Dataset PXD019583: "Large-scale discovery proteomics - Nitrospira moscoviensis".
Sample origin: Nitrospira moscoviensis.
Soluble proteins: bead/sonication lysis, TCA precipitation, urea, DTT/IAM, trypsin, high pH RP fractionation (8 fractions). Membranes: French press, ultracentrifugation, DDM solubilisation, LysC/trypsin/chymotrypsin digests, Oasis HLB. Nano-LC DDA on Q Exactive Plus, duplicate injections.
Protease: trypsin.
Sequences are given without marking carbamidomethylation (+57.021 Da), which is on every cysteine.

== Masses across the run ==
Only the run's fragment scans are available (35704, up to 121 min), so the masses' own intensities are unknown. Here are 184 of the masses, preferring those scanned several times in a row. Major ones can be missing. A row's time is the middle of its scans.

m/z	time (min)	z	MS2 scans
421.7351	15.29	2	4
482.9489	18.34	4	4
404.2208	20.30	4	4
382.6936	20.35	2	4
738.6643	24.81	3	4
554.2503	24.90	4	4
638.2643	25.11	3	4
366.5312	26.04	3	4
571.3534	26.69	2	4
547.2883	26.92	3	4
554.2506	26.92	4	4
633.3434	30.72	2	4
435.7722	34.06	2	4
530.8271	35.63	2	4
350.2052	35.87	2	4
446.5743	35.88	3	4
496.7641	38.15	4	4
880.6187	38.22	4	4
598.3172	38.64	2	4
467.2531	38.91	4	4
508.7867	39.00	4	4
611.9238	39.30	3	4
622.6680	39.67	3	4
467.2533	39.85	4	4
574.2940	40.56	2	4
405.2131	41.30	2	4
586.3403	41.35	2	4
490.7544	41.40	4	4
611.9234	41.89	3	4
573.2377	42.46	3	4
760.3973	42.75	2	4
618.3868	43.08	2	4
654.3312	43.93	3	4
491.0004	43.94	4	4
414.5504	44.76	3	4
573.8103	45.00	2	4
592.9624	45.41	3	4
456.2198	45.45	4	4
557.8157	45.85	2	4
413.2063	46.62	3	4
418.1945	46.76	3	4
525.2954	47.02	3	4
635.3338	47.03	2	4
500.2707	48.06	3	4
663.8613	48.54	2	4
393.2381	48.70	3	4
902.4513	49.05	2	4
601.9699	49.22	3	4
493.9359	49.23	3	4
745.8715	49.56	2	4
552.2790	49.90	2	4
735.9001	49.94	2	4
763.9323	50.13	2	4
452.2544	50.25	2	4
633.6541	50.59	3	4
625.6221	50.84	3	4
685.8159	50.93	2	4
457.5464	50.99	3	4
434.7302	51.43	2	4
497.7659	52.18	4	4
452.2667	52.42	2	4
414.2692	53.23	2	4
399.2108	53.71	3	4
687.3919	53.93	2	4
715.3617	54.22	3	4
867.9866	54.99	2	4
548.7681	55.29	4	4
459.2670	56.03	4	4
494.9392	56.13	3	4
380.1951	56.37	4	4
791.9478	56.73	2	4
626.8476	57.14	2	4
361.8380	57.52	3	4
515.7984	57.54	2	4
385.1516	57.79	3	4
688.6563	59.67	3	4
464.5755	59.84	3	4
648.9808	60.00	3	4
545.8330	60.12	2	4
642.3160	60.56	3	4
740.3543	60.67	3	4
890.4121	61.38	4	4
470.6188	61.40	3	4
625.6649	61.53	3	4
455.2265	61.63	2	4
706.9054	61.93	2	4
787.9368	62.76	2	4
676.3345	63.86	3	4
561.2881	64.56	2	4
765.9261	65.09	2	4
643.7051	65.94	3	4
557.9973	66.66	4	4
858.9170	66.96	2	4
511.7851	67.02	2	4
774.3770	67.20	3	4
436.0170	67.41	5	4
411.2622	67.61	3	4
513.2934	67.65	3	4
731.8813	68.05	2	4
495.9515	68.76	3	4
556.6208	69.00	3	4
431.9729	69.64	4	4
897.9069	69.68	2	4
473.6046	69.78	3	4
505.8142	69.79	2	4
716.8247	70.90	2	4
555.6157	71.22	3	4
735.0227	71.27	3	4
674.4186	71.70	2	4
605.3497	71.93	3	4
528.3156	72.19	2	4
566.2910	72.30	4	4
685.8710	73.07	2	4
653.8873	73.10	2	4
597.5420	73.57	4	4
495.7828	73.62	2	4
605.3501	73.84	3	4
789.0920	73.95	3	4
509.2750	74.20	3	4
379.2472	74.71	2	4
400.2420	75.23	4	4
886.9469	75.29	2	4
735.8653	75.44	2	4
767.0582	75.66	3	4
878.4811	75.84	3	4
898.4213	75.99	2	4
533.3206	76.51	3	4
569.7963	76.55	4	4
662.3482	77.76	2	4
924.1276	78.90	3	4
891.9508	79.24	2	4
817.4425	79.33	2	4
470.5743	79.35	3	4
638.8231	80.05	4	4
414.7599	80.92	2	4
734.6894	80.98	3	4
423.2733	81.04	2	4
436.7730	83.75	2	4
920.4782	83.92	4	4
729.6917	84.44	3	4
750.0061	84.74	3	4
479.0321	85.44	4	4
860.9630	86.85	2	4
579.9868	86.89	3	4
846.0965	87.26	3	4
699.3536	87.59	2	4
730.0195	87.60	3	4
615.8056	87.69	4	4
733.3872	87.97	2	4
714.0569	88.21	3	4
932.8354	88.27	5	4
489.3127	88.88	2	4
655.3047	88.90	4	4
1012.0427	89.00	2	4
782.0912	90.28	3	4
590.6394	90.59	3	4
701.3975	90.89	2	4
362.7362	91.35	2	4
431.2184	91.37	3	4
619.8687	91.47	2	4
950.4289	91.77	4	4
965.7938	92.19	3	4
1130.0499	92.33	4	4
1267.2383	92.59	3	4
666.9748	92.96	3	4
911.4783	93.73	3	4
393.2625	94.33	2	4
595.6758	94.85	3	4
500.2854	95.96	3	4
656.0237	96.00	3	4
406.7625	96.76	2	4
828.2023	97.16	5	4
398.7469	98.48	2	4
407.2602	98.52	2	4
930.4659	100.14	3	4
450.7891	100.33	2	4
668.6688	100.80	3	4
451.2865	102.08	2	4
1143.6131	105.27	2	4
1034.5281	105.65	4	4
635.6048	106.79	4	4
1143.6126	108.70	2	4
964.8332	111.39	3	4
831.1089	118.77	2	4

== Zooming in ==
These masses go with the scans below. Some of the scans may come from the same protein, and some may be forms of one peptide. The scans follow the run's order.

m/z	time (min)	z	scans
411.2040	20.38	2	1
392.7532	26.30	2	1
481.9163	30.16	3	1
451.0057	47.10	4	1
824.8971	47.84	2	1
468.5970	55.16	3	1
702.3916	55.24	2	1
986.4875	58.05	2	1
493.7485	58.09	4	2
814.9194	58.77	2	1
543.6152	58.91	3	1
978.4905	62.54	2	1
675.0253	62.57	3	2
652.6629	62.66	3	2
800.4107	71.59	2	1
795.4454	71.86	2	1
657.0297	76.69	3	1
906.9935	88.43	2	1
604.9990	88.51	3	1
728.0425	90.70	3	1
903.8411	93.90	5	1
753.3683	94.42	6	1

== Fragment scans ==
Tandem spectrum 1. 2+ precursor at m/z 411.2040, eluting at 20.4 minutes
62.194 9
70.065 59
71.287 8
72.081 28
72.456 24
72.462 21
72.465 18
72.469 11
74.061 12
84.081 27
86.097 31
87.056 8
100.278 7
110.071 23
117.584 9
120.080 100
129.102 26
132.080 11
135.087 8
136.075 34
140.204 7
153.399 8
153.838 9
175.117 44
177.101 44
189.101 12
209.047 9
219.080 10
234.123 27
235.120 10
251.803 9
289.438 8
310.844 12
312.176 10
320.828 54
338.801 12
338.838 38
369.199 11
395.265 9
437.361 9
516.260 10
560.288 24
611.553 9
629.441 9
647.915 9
Putative peptide: no peptide assigned

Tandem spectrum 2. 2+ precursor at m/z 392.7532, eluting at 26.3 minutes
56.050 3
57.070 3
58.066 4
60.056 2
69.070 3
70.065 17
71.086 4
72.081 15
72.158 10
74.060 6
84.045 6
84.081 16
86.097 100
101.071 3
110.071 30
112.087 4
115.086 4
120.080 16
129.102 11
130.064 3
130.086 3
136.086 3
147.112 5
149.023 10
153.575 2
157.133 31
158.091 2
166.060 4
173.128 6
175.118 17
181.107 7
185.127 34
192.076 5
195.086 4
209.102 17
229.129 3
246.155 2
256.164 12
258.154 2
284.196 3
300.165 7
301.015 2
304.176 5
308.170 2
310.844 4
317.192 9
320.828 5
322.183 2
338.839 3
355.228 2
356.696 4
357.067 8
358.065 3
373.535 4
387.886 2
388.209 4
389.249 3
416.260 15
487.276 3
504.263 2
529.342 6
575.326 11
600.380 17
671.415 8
Putative peptide: LAALVAAR [high]
Source protein: Probable dual-specificity RNA methyltransferase RlmN (rlmN, A0A0K2GHY1)
Marked peaks:
ion	m/z
L/I immonium	86.097
b2	185.127
a2	157.133
y1	175.118
y6	600.380
V immonium	72.081
y4	416.260
b3	256.164
y3	317.192
y7	671.415
y3-NH3	300.165
y5	529.342
R-NH3 immonium	112.087
y2-NH3	229.129
int(ALV)	284.196
y2	246.155
y1-NH3	158.091

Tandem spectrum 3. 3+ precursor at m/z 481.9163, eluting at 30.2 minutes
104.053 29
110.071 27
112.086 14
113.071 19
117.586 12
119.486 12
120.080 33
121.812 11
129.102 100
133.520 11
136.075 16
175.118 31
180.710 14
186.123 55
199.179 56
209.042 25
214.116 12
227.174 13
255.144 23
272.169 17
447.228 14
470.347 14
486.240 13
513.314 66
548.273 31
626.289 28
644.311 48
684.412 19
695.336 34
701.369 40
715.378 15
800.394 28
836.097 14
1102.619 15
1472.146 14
Putative peptide: RQSGGASVGMGALPR [fairly high]
Source protein: Glycosyl transferase, family 2 (NITMOv2_3872, A0A0K2GHC9)
Marked peaks:
ion	m/z
y5	513.314
b7	644.311
y7	701.369
y1	175.118
M immonium	104.053
b9	800.394
b7-H2O	626.289
y2-NH3	255.144
y2	272.169
R-NH3 immonium	112.086
b5	486.240

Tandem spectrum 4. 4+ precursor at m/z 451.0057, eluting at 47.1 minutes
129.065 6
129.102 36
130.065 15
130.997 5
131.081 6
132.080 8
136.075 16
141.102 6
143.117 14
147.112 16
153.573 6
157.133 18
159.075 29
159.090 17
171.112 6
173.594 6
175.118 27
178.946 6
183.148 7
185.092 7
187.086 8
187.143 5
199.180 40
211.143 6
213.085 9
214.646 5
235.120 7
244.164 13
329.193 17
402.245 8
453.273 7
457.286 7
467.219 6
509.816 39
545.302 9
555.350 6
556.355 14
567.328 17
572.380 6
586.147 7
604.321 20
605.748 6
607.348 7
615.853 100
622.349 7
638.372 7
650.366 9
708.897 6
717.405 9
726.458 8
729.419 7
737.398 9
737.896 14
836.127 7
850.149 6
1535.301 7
Putative peptide: LLTGADPDLVRPLHQR [high]
Source protein: Dihydrolipoyl dehydrogenase (lpd, A0A0K2GHL2)
Marked peaks:
ion	m/z
y10(2+)	615.853
a2	199.180
y8(2+)	509.816
y1	175.118
y9(2+)	567.328
y13(2+) iso1	737.896
y5	650.366
y13(2+)	737.398
y7(2+)	453.273

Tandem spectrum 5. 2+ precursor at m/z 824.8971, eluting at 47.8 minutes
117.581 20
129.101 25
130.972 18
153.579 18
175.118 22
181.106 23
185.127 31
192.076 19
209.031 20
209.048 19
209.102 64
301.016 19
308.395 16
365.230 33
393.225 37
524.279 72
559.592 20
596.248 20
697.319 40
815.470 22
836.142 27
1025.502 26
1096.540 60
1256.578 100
Putative peptide: AIAHCAK[Formyl]VMDFTTR [fairly high]
Source protein: Bacterioferritin (bfrA, A0A0K2G9N6)
Marked peaks:
ion	m/z
y10	1256.578
y4	524.279
int(AH)	209.102
y9	1096.540
y11(2+)	697.319
b4	393.225
a4	365.230
b2	185.127
y8	1025.502
int(AH-CO)	181.106
y1	175.118

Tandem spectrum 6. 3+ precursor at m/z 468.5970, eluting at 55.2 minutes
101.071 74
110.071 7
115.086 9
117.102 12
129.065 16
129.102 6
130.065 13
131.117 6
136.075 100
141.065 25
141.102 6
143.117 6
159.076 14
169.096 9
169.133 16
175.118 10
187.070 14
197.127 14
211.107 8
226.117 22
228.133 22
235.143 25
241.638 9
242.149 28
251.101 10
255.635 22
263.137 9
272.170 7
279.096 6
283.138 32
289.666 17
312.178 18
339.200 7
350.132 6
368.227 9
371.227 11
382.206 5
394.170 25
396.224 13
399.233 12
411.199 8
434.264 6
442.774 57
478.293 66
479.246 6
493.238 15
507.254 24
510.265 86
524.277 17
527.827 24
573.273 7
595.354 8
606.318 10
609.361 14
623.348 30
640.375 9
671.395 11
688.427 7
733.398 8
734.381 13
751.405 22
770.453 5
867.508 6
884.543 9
Putative peptide: ADYVAPVFLRPR [high]
Source protein: Glycosyl transferase, family 2 (NITMOv2_3872, A0A0K2GHC9)
Marked peaks:
ion	m/z
Y immonium	136.075
y8(2+)	478.293
y7(2+)	442.774
y9(2+)	527.827
a2	159.076
y10(2+)	609.361
b2	187.070
y5-NH3	671.395
y1	175.118
y7	884.543
y5	688.427
y2	272.170
y7-NH3(2+)	434.264
b3	350.132
y7-NH3	867.508

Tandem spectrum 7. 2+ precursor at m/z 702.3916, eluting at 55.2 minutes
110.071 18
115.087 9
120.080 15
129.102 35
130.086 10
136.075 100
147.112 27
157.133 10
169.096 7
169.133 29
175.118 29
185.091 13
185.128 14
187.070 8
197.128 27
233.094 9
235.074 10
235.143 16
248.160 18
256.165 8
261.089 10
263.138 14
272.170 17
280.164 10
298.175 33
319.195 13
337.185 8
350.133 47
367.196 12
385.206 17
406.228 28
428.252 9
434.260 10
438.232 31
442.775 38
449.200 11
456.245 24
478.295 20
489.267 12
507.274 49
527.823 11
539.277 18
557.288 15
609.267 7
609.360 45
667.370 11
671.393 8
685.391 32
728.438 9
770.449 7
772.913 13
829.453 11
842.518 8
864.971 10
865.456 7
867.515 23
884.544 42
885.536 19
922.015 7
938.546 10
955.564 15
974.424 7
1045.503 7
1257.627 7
Same neutral mass as scan 6, at another charge and at about the same time. The peaks in common include that scan's b3, y1, y2, y7, y7(2+), y8(2+), y9(2+) and y10(2+).
Putative peptide: ADYVAPVFLRPR [high]
Source protein: Glycosyl transferase, family 2 (NITMOv2_3872, A0A0K2GHC9)
Marked peaks:
ion	m/z
Y immonium	136.075
b3	350.133
y10(2+)	609.360
y7	884.544
y7(2+)	442.775
y1	175.118
y7-NH3	867.515
y8(2+)	478.295
y2	272.170
F immonium	120.080
y9(2+)	527.823
b4	449.200
y7-NH3(2+)	434.260
y8-NH3	938.546
b2	187.070
y5-NH3	671.393

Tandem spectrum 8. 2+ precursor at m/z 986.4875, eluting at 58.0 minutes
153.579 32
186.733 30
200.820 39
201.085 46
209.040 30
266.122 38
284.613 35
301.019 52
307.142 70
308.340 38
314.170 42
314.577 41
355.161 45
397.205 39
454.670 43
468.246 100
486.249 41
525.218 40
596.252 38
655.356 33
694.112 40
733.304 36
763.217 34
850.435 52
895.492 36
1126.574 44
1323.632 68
Putative peptide: AELTAVHQYLLHAAM[Oxidation]CK [high]
Source protein: Bacterioferritin (bfrA, A0A0K2G9N6)
Marked peaks:
ion	m/z
b5-H2O	468.246
y2	307.142
b8	850.435
b2	201.085
b10	1126.574
b3	314.170
b5	486.249
y4	525.218
b4-H2O	397.205
y5	596.252
int(HQ)	266.122
y6	733.304

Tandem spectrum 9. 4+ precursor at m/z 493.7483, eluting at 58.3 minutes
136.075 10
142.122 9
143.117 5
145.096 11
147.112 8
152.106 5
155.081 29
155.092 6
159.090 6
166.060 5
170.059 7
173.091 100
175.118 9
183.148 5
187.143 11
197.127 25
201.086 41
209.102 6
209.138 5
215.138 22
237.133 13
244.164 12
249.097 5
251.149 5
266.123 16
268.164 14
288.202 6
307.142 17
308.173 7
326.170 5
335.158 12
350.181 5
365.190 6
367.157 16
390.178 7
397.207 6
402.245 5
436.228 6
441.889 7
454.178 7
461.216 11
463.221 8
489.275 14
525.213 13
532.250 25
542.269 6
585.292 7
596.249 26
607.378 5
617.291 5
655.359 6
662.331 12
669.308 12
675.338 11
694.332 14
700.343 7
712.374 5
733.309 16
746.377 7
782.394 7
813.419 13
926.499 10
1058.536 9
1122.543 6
The same neutral mass as scan 8, in a different charge state and at about the same time. The peaks in common include scan 8's b2, y2, y4, y5 and y6.
Putative peptide: AELTAVHQYLLHAAM[Oxidation]CK [high]
Source protein: Bacterioferritin (bfrA, A0A0K2G9N6)
Marked peaks:
ion	m/z
a2	173.091
b2	201.086
y5	596.249
y5-CH4SO	532.250
y2	307.142
y6	733.309
y6(2+)	367.157
y11(2+)	694.332
y4	525.213
y11-CH4SO(2+)	662.331
y6-CH4SO(2+)	335.158
y6-CH4SO	669.308
y4-CH4SO	461.216
Y immonium	136.075
y9-CH4SO	1058.536
y1	147.112
y11(3+)	463.221
int(AVH)	308.173
y3-CH4SO	390.178
y7-CH4SO	782.394
y3	454.178
y9	1122.543
b4-H2O	397.207
int(HQYL)	542.269
int(AVHQ)	436.228
int(VHQ)	365.190
y10-NH3(2+)	617.291

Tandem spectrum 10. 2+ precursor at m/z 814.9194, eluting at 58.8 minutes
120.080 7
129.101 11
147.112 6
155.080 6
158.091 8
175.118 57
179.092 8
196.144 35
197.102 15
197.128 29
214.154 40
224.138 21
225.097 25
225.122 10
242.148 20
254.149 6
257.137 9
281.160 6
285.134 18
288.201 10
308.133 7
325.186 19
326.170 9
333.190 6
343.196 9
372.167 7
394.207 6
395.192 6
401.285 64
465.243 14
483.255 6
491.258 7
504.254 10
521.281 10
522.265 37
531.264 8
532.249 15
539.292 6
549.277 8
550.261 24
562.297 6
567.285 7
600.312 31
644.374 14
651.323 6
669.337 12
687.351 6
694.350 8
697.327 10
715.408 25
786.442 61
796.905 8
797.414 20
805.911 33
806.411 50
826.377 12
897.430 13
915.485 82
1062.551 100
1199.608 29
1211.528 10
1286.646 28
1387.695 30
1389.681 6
Putative peptide: QLTSHFEAAQDLLR [high]
Source protein: DUF5667 domain-containing protein (NITMOv2_1023, A0A0K2G948)
Marked peaks:
ion	m/z
y9	1062.551
y8	915.485
y3	401.285
y7	786.442
y1	175.118
parent-NH3(2+)	806.411
a2	214.154
parent-H2O(2+)	805.911
y10(2+)	600.312
y12	1387.695
y10	1199.608
y11	1286.646
int(SH)	225.097
y6	715.408
b5-NH3	550.261
b2-H2O	224.138
b2	242.148
b3-H2O	325.186
int(HF)	285.134
int(SH-CO)	197.102
y5	644.374
b7-NH3	826.377
b11-NH3	1211.528
b2-NH3	225.122
y2	288.201
b6-NH3	697.327
b3-NH3	326.170
int(HF-CO)	257.137
b3	343.196
y12(2+)	694.350
b5-H2O	549.277
y1-NH3	158.091
b5	567.285
int(SHF)	372.167
F immonium	120.080
a5	539.292

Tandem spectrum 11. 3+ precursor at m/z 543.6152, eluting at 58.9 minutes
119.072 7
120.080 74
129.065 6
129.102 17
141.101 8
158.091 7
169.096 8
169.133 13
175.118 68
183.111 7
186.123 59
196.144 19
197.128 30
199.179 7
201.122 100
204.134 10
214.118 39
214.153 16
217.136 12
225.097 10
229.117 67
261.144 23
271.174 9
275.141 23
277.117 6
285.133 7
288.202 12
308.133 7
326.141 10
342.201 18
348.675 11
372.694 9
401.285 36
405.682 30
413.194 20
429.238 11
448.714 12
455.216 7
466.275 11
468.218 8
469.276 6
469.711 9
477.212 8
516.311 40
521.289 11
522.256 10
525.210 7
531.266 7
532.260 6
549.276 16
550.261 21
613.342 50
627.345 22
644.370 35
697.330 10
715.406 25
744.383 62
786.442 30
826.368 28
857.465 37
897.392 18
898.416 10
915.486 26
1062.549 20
Same neutral mass as scan 10, in a different charge state and at about the same time. The peaks in common include scan 10's y1, y2, y3, y5, y6, y7, y8 and y9.
Putative peptide: QLTSHFEAAQDLLR [high]
Source protein: DUF5667 domain-containing protein (NITMOv2_1023, A0A0K2G948)
Marked peaks:
ion	m/z
int(DL-CO)	201.122
F immonium	120.080
y1	175.118
int(DL)	229.117
y4	516.311
y3	401.285
y5	644.370
y7	786.442
b7-NH3	826.368
y8	915.486
y6	715.406
b5-H2O(2+)	275.141
y5-NH3	627.345
b5-NH3	550.261
y9	1062.549
b7-H2O(2+)	413.194
int(DLL)	342.201
b5-H2O	549.276
a2	214.153
b8-H2O(2+)	448.714
y2	288.202
b6-H2O(2+)	348.675
int(SH)	225.097
b6-NH3	697.330
y2-NH3	271.174
int(HF)	285.133
y1-NH3	158.091
int(FE)	277.117

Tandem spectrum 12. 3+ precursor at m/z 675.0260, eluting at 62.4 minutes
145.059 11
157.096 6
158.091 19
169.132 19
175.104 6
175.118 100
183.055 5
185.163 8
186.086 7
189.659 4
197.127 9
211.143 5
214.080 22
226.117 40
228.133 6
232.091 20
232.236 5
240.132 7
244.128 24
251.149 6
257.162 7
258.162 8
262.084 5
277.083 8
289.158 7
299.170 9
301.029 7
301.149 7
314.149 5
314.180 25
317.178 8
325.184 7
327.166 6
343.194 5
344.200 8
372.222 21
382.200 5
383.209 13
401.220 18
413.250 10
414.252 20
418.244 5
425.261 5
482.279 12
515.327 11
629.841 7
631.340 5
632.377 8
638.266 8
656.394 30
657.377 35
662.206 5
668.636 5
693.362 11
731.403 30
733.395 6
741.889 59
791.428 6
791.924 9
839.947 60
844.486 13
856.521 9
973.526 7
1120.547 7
Putative peptide: SGSLPVPQVGLPYRPGQDR [fairly high]
Source protein: Glycosyl transferase, family 2 (NITMOv2_3872, A0A0K2GHC9)
Marked peaks:
ion	m/z
y1	175.118
y15(2+)	839.947
y13(2+)	741.889
b3-H2O	214.080
b3	232.091
y1-NH3	158.091
y12(2+)	693.362
b2	145.059
y14(2+) iso1	791.924
int(VPQ)	325.184
b4-H2O	327.166
y14(2+)	791.428

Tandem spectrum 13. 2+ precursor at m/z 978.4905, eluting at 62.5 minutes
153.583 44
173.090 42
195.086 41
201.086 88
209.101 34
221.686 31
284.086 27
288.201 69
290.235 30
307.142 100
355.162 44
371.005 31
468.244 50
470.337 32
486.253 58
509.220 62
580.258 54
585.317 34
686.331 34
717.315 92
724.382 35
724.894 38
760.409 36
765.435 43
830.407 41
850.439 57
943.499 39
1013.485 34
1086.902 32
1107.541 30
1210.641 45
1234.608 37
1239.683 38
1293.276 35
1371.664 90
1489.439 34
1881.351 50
Relative to scan 8, the neutral mass is about 15.99 Da lighter. Shared peaks include scan 8's b2, b5, b8 and y2. Shifted by that mass: that scan's y4 to 509.220, y5 to 580.258, y6 to 717.315.
Putative peptide: AELTAVHQYLLHAAMCK [high]
Source protein: Bacterioferritin (bfrA, A0A0K2G9N6)
Marked peaks:
ion	m/z
y2	307.142
y6	717.315
y11	1371.664
b2	201.086
y4	509.220
b5	486.253
b8	850.439
y5	580.258
b5-H2O	468.244
a2	173.090
y7	830.407
y8	943.499
b11	1239.683
y10	1234.608
b13(2+)	724.382
y11(2+)	686.331
b9	1013.485
int(HA)	209.101
b6	585.317

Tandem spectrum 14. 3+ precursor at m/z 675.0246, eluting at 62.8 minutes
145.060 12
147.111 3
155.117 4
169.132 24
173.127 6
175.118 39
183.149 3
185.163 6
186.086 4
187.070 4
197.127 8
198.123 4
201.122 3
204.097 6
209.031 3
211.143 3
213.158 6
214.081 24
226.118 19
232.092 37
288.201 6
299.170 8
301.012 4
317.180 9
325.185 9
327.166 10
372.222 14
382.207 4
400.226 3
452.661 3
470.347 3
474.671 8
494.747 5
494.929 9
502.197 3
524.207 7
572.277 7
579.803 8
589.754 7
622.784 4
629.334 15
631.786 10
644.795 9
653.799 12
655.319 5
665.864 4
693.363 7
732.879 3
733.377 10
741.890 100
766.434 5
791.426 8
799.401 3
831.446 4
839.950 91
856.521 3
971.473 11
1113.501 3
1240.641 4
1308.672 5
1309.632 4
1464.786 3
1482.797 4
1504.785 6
The same precursor as scan 12 and at about the same time. Shared peaks include scan 12's b2, b3, y1, y12(2+), y13(2+), y14(2+) and y15(2+).
Putative peptide: SGSLPVPQVGLPYRPGQDR [high]
Source protein: Glycosyl transferase, family 2 (NITMOv2_3872, A0A0K2GHC9)
Marked peaks:
ion	m/z
y13(2+)	741.890
y15(2+)	839.950
y1	175.118
b3	232.092
int(PV-CO)	169.132
b3-H2O	214.081
int(PQ)	226.118
y11(2+)	629.334
b2	145.060
y8-NH3	971.473
b4-H2O	327.166
y13-NH3(2+)	733.377
int(VPQ)	325.185
int(PV)	197.127
y10(2+)	579.803
y14(2+)	791.426
y12(2+)	693.363
y5	572.277
int(SL-CO)	173.127
a3	204.097
y8(2+)	494.747
y15-NH3(2+)	831.446
int(PQ-CO)	198.123
y11-NH3	1240.641
int(PQVG)	382.207
int(GQ)	186.086
y13-H2O(2+)	732.879
int(LP-CO)	183.149
int(LP)	211.143
int(SL)	201.122

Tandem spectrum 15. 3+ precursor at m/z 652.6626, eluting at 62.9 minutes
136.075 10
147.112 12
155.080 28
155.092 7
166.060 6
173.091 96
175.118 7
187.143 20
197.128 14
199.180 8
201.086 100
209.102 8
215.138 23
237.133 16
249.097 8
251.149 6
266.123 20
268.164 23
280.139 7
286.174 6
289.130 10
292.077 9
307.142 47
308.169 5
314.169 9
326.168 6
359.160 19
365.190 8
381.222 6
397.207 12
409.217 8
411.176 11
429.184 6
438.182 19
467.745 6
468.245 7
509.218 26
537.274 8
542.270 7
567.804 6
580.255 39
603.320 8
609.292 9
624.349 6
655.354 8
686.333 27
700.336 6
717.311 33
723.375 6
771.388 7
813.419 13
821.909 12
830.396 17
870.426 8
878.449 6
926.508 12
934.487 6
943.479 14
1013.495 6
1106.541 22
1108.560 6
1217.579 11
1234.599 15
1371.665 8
Same neutral mass as scan 13, in a different charge state and at about the same time. Shared peaks include that scan's y4, y5, y6, y7, y8, y10, y11 and y11(2+).
Putative peptide: AELTAVHQYLLHAAMCK [high]
Source protein: Bacterioferritin (bfrA, A0A0K2G9N6)
Marked peaks:
ion	m/z
b2	201.086
a2	173.091
y2	307.142
y5	580.255
y6	717.311
y11(2+)	686.333
y4	509.218
int(LT)	215.138
y9	1106.541
int(HQ)	266.123
int(LT-CO)	187.143
y3	438.182
y6(2+)	359.160
y7	830.396
int(VH)	237.133
y10	1234.599
int(LT-H2O)	197.128
y8	943.479
y1	147.112
y14(2+)	821.909
b4-H2O	397.207
int(HAAM)	411.176
y10-NH3	1217.579
Y immonium	136.075
y2-H2O	289.130
b3	314.169
int(MC)	292.077
y10-NH3(2+)	609.292
int(HA)	209.102
y11	1371.665
int(TAVH)	409.217
int(VHQ)	365.190
int(HQYL)	542.270
b5-H2O	468.245
int(HAA)	280.139
y13(2+)	771.388
b9	1013.495
y15(2+)	878.449
a3	286.174
int(HQY)	429.184
int(LH)	251.149
int(AVH)	308.169

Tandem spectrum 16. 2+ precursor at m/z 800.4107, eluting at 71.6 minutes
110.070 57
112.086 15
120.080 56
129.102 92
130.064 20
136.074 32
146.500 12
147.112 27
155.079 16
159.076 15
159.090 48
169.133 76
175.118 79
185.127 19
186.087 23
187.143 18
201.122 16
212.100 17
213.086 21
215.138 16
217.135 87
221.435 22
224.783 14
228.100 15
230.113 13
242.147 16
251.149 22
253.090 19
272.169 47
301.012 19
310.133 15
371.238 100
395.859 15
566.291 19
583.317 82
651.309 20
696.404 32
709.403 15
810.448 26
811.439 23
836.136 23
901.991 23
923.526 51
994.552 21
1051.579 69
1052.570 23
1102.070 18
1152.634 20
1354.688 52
Putative peptide: IMDSTGALNLPDVPR as its M+1 isotope [high]
Source protein: Dihydrolipoyl dehydrogenase (lpd, A0A0K2GHL2)
Marked peaks:
ion	m/z
y3	371.238
a2	217.135
y5	583.317
y1	175.118
y10	1051.579
y13	1354.688
y8	923.526
y2	272.169
y6	696.404
y7	810.448
y9	994.552
int(PD)	213.086
y11	1152.634
int(AL)	185.127
y5-NH3	566.291
int(TGA-H2O)	212.100
int(GAL)	242.147
R-NH3 immonium	112.086
int(TG)	159.076
int(TGA)	230.113

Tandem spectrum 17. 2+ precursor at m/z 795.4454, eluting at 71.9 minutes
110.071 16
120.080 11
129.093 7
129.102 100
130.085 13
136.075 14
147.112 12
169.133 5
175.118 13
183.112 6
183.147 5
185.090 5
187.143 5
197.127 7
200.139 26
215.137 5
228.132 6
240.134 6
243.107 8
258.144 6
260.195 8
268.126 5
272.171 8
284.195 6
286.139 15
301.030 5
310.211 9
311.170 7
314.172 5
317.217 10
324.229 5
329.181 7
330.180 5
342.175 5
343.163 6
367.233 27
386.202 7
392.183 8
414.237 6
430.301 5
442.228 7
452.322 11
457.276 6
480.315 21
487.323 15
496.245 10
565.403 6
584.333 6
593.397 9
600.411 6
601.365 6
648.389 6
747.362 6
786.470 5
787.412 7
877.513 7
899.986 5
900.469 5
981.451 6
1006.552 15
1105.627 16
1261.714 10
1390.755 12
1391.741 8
Putative peptide: AKEGVVEYLNQVLK [high]
Source protein: Bacterioferritin (bfrA, A0A0K2G9N6)
Marked peaks:
ion	m/z
y1-H2O	129.102
b2	200.139
y9	1105.627
y8	1006.552
int(EGV)	286.139
y4	487.323
Y immonium	136.075
y1-NH3	130.085
y1	147.112
y12	1390.755
y11	1261.714
y2	260.195
int(VEY)	392.183
b3-H2O	311.170
b4	386.202
b3	329.181
y7	877.513
y5	601.365
b6	584.333
b2-NH3	183.112
int(EGV-H2O)	268.126
int(NQV)	342.175

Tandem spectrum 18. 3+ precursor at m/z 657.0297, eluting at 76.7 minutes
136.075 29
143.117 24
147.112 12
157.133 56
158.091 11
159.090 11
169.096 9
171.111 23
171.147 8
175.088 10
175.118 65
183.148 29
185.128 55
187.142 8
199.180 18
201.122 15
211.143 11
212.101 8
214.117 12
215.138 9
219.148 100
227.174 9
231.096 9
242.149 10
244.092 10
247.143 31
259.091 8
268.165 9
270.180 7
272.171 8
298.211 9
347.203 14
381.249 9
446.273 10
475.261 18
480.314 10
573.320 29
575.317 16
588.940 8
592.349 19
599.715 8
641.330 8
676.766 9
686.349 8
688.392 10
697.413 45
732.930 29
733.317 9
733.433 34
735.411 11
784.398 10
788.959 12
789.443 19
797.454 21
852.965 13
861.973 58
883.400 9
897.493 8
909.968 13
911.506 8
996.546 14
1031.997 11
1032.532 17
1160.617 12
Putative peptide: FVEEAPIGLVILDNQRR [high]
Source protein: histidine kinase (NITMOv2_0513, A0A0K2G7X2)
Marked peaks:
ion	m/z
a2	219.148
y1	175.118
y15(2+)	861.973
y12(2+)	697.413
y13(2+) iso1	733.433
b2	247.143
int(PI-CO)	183.148
y13(2+)	732.930
y4	573.320
int(IG-CO)	143.117
int(IG)	171.111
y14(2+)	797.454
y10(2+)	592.349
int(IL-CO)	199.180
y8-NH3	996.546
y15-H2O(2+)	852.965
y1-NH3	158.091
int(PI)	211.143
y6-NH3	784.398
int(PIGLV)	480.314
int(IL)	227.174
int(PIG)	268.165
int(PIGL)	381.249
int(EE-CO)	231.096
int(AP)	169.096
y7-NH3	897.493
y16(2+)	911.506
int(EE)	259.091
int(GLV)	270.180

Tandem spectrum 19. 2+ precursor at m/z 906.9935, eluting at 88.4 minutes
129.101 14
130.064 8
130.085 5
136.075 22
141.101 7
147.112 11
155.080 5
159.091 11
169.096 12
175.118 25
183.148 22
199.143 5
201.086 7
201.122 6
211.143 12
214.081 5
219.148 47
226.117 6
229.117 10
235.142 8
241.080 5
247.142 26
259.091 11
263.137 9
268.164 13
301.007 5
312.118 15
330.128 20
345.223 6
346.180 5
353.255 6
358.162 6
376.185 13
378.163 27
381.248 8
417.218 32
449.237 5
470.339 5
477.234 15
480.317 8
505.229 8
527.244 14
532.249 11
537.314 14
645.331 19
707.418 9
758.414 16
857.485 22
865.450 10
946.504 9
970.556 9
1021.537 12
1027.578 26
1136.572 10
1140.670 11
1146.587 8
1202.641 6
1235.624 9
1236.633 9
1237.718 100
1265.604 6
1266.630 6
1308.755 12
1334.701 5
Relative to scan 18, the neutral mass is about 156.09 Da lighter. The peaks in common include scan 18's b2 and y1. Shifted by that mass: that scan's y4 to 417.218 (y3 here).
Putative peptide: FVEEAPIGLVILDNQR [high]
Source protein: histidine kinase (NITMOv2_0513, A0A0K2G7X2)
Marked peaks:
ion	m/z
y11	1237.718
a2	219.148
y3	417.218
y9	1027.578
b2	247.142
y1	175.118
int(PI-CO)	183.148
y7	857.485
int(EEA)	330.128
y5	645.331
y6	758.414
int(EEA-H2O)	312.118
b3	376.185
int(PIG)	268.164
int(PI)	211.143
int(AP)	169.096
y12	1308.755
int(EE)	259.091
y4	532.249
y10	1140.670
int(VE)	229.117
y8	970.556
int(PIGLV)	480.317
int(PIGL)	381.248
b4	505.229
int(EA)	201.086
int(AP-CO)	141.101
int(VEE)	358.162
int(VE-CO)	201.122
int(EE-H2O)	241.080
Probably co-isolated: VYDVVVDGVSLVNNYR (2+), giving b2 263.137, b3 378.163, b4 477.234, y7 865.450, y9 1021.537, y10 1136.572, y11 1235.624, y12 1334.701

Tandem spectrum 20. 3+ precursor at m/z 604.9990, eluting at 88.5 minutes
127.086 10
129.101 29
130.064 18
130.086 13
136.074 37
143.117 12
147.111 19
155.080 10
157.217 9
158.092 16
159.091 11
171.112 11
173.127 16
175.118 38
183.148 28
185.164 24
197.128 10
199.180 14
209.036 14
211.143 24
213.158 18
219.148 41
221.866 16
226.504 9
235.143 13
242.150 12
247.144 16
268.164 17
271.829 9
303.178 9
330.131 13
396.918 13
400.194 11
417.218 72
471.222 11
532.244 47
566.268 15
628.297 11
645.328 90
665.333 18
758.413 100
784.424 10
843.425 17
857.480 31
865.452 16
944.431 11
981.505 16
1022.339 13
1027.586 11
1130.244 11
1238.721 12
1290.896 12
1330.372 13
Same neutral mass as scan 19, in a different charge state and at about the same time. Shared peaks include that scan's b2, y1, y3, y4, y5, y6, y7 and y9.
Putative peptide: FVEEAPIGLVILDNQR [high]
Source protein: histidine kinase (NITMOv2_0513, A0A0K2G7X2)
Marked peaks:
ion	m/z
y6	758.413
y5	645.328
y3	417.218
y4	532.244
a2	219.148
y1	175.118
y7	857.480
int(PI-CO)	183.148
int(LV-CO)	185.164
int(PI)	211.143
int(LV)	213.158
b8	843.425
int(PIG)	268.164
y1-NH3	158.092
b2	247.144
int(EEA)	330.131
int(IG-CO)	143.117
y5-NH3	628.297
y3-NH3	400.194
int(IG)	171.112
y9	1027.586
y2	303.178

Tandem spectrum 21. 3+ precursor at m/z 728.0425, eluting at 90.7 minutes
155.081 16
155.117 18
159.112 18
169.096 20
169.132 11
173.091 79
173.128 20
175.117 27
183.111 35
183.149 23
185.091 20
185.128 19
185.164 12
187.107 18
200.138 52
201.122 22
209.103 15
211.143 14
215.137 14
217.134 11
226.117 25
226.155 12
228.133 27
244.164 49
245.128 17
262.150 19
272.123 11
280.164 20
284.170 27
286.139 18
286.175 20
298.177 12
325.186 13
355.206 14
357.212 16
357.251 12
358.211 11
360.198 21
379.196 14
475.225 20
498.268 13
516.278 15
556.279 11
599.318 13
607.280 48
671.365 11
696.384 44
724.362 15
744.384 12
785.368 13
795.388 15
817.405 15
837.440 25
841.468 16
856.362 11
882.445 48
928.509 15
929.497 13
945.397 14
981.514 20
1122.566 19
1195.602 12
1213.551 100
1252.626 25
Putative peptide: TAEPSIFAIGDVVGEPMLAHK [fairly high]
Source protein: Dihydrolipoyl dehydrogenase (lpd, A0A0K2GHL2)
Marked peaks:
ion	m/z
b2	173.091
y8	882.445
y6	696.384
y2	284.170
y12	1252.626
y9	981.514
int(PSI-H2O)	280.164
int(IGD)	286.139
b2-H2O	155.081
int(PSIFA)	516.278
b8	817.405
y3	355.206
y11	1195.602
int(PSI)	298.177
int(GDV)	272.123

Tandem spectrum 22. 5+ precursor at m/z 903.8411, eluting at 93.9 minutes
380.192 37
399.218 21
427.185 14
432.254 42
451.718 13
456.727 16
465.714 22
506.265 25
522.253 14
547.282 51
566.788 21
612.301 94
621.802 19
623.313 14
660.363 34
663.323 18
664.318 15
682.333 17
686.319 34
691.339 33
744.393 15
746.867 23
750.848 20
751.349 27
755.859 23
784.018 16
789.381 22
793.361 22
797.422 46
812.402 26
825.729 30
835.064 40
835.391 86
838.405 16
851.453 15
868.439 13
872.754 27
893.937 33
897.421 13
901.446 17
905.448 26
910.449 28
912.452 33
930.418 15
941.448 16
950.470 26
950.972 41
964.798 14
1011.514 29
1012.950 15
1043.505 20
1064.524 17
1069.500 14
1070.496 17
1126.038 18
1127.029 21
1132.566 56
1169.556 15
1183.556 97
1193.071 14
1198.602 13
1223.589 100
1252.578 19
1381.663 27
Putative peptide: LHEHFEHLAQEEVGHSSGLIDHILYLEGTPDVDHLDAVSR [high]
Source protein: Bacterioferritin (bfrA, A0A0K2G9N6)
Marked peaks:
ion	m/z
y11	1223.589
b21(2+)	1183.556
y11(2+)	612.301
b22(3+) iso1	835.391
y5	547.282
y7	797.422
y4	432.254
y17(2+) iso1	950.972
b22(3+)	835.064
b3	380.192
y6	660.363
b11(2+)	686.319
y13(2+)	691.339
y8	912.452
y16(2+)	893.937
y9	1011.514
b24(3+)	910.449
y13	1381.663
b23(3+)	872.754
b12(2+) iso1	751.349
y17(2+)	950.470
y15(2+)	812.402
y9(2+)	506.265
y14(2+)	755.859
b6	793.361
b21(3+)	789.381
b7(2+)	465.714
y7(2+)	399.218
b8	1043.505
b12(2+)	750.848
b10(2+)	621.802
b20(2+)	1126.038
y13-H2O(2+)	682.333
b28(3+)	1064.524
y8(2+)	456.727
b5	664.318
b7	930.418
b18(2+)	1012.950
b8(2+)	522.253
b19(2+)	1069.500
b25(3+)	964.798
b15(2+)	897.421

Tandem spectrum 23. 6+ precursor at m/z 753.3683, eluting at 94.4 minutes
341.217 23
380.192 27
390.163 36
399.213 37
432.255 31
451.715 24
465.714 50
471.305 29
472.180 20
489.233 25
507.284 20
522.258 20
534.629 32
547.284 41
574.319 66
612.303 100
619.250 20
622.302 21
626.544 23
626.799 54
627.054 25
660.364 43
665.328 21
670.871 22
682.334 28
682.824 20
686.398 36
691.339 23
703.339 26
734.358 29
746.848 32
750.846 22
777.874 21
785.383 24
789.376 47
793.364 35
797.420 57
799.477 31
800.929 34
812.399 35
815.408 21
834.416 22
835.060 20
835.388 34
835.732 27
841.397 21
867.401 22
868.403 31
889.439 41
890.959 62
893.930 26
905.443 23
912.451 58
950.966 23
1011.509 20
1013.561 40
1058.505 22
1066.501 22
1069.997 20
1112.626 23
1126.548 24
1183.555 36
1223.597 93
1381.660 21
The same neutral mass as scan 22, at another charge. The peaks in common include that scan's y8, y9, y11, y11(2+), y13, y13(2+), y15(2+) and y16(2+).
Putative peptide: LHEHFEHLAQEEVGHSSGLIDHILYLEGTPDVDHLDAVSR [fairly high]
Source protein: Bacterioferritin (bfrA, A0A0K2G9N6)
Marked peaks:
ion	m/z
y11(2+)	612.303
y11	1223.597
y8	912.451
y7	797.420
b7(2+)	465.714
b21(3+)	789.376
y6	660.364
y5	547.284
y7(2+)	399.213
b21(2+)	1183.555
y15(2+)	812.399
b6	793.364
b22(3+) iso1	835.388
y14-H2O(2+)	746.848
y4	432.255
y13-H2O(2+)	682.334
b3	380.192
y16(2+)	893.930
y10	1126.548
y13(2+)	691.339
b12(2+)	750.846
y13	1381.660
y13-NH3(2+)	682.824
b8(2+)	522.258
b22(3+)	835.060
y9	1011.509

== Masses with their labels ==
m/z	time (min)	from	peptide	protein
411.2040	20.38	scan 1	unknown	-
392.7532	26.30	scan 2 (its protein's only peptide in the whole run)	LAALVAAR	rlmN (rests on one peptide)
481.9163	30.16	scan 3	RQSGGASVGMGALPR	Glycosyl transferase, family 2 (A0A0K2GHC9)
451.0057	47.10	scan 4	LLTGADPDLVRPLHQR	lpd
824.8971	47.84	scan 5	AIAHCAK[Formyl]VMDFTTR	bfrA
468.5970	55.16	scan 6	ADYVAPVFLRPR	Glycosyl transferase, family 2 (A0A0K2GHC9)
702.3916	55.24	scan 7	ADYVAPVFLRPR	Glycosyl transferase, family 2 (A0A0K2GHC9)
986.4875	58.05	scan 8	AELTAVHQYLLHAAM[Oxidation]CK	bfrA
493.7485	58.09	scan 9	AELTAVHQYLLHAAM[Oxidation]CK	bfrA
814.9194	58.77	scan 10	QLTSHFEAAQDLLR	DUF5667 domain-containing protein (A0A0K2G948)
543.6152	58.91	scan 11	QLTSHFEAAQDLLR	DUF5667 domain-containing protein (A0A0K2G948)
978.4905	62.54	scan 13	AELTAVHQYLLHAAMCK	bfrA
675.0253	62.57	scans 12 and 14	SGSLPVPQVGLPYRPGQDR	Glycosyl transferase, family 2 (A0A0K2GHC9)
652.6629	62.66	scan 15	AELTAVHQYLLHAAMCK	bfrA
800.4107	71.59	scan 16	IMDSTGALNLPDVPR as its M+1 isotope	lpd
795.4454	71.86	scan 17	AKEGVVEYLNQVLK	bfrA
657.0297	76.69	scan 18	FVEEAPIGLVILDNQRR	histidine kinase (A0A0K2G7X2)
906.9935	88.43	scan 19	FVEEAPIGLVILDNQR	histidine kinase (A0A0K2G7X2)
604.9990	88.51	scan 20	FVEEAPIGLVILDNQR	histidine kinase (A0A0K2G7X2)
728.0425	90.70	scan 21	TAEPSIFAIGDVVGEPMLAHK	lpd
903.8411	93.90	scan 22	LHEHFEHLAQEEVGHSSGLIDHILYLEGTPDVDHLDAVSR	bfrA
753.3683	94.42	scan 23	LHEHFEHLAQEEVGHSSGLIDHILYLEGTPDVDHLDAVSR	bfrA

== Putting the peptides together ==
- Scans 3, 6, 7, 12 and 14: 3 peptides of Glycosyl transferase, family 2 (NITMOv2_3872, A0A0K2GHC9). These scans cover residues 87-101, 156-167 and 282-300 of its 426 residues.
- Scans 4, 16 and 21: 3 peptides of Dihydrolipoyl dehydrogenase (lpd, A0A0K2GHL2). These scans cover residues 162-176, 210-225 and 303-323 of its 471 residues.
- Scans 5, 8, 9, 13, 15, 17, 22 and 23: 4 peptides of Bacterioferritin (bfrA, A0A0K2G9N6). These scans cover residues 3-33, 40-79 and 104-117 of its 156 residues.
- Scans 18, 19 and 20: 2 peptides of histidine kinase (NITMOv2_0513, A0A0K2G7X2). These scans cover residues 573-589 of its 889 residues.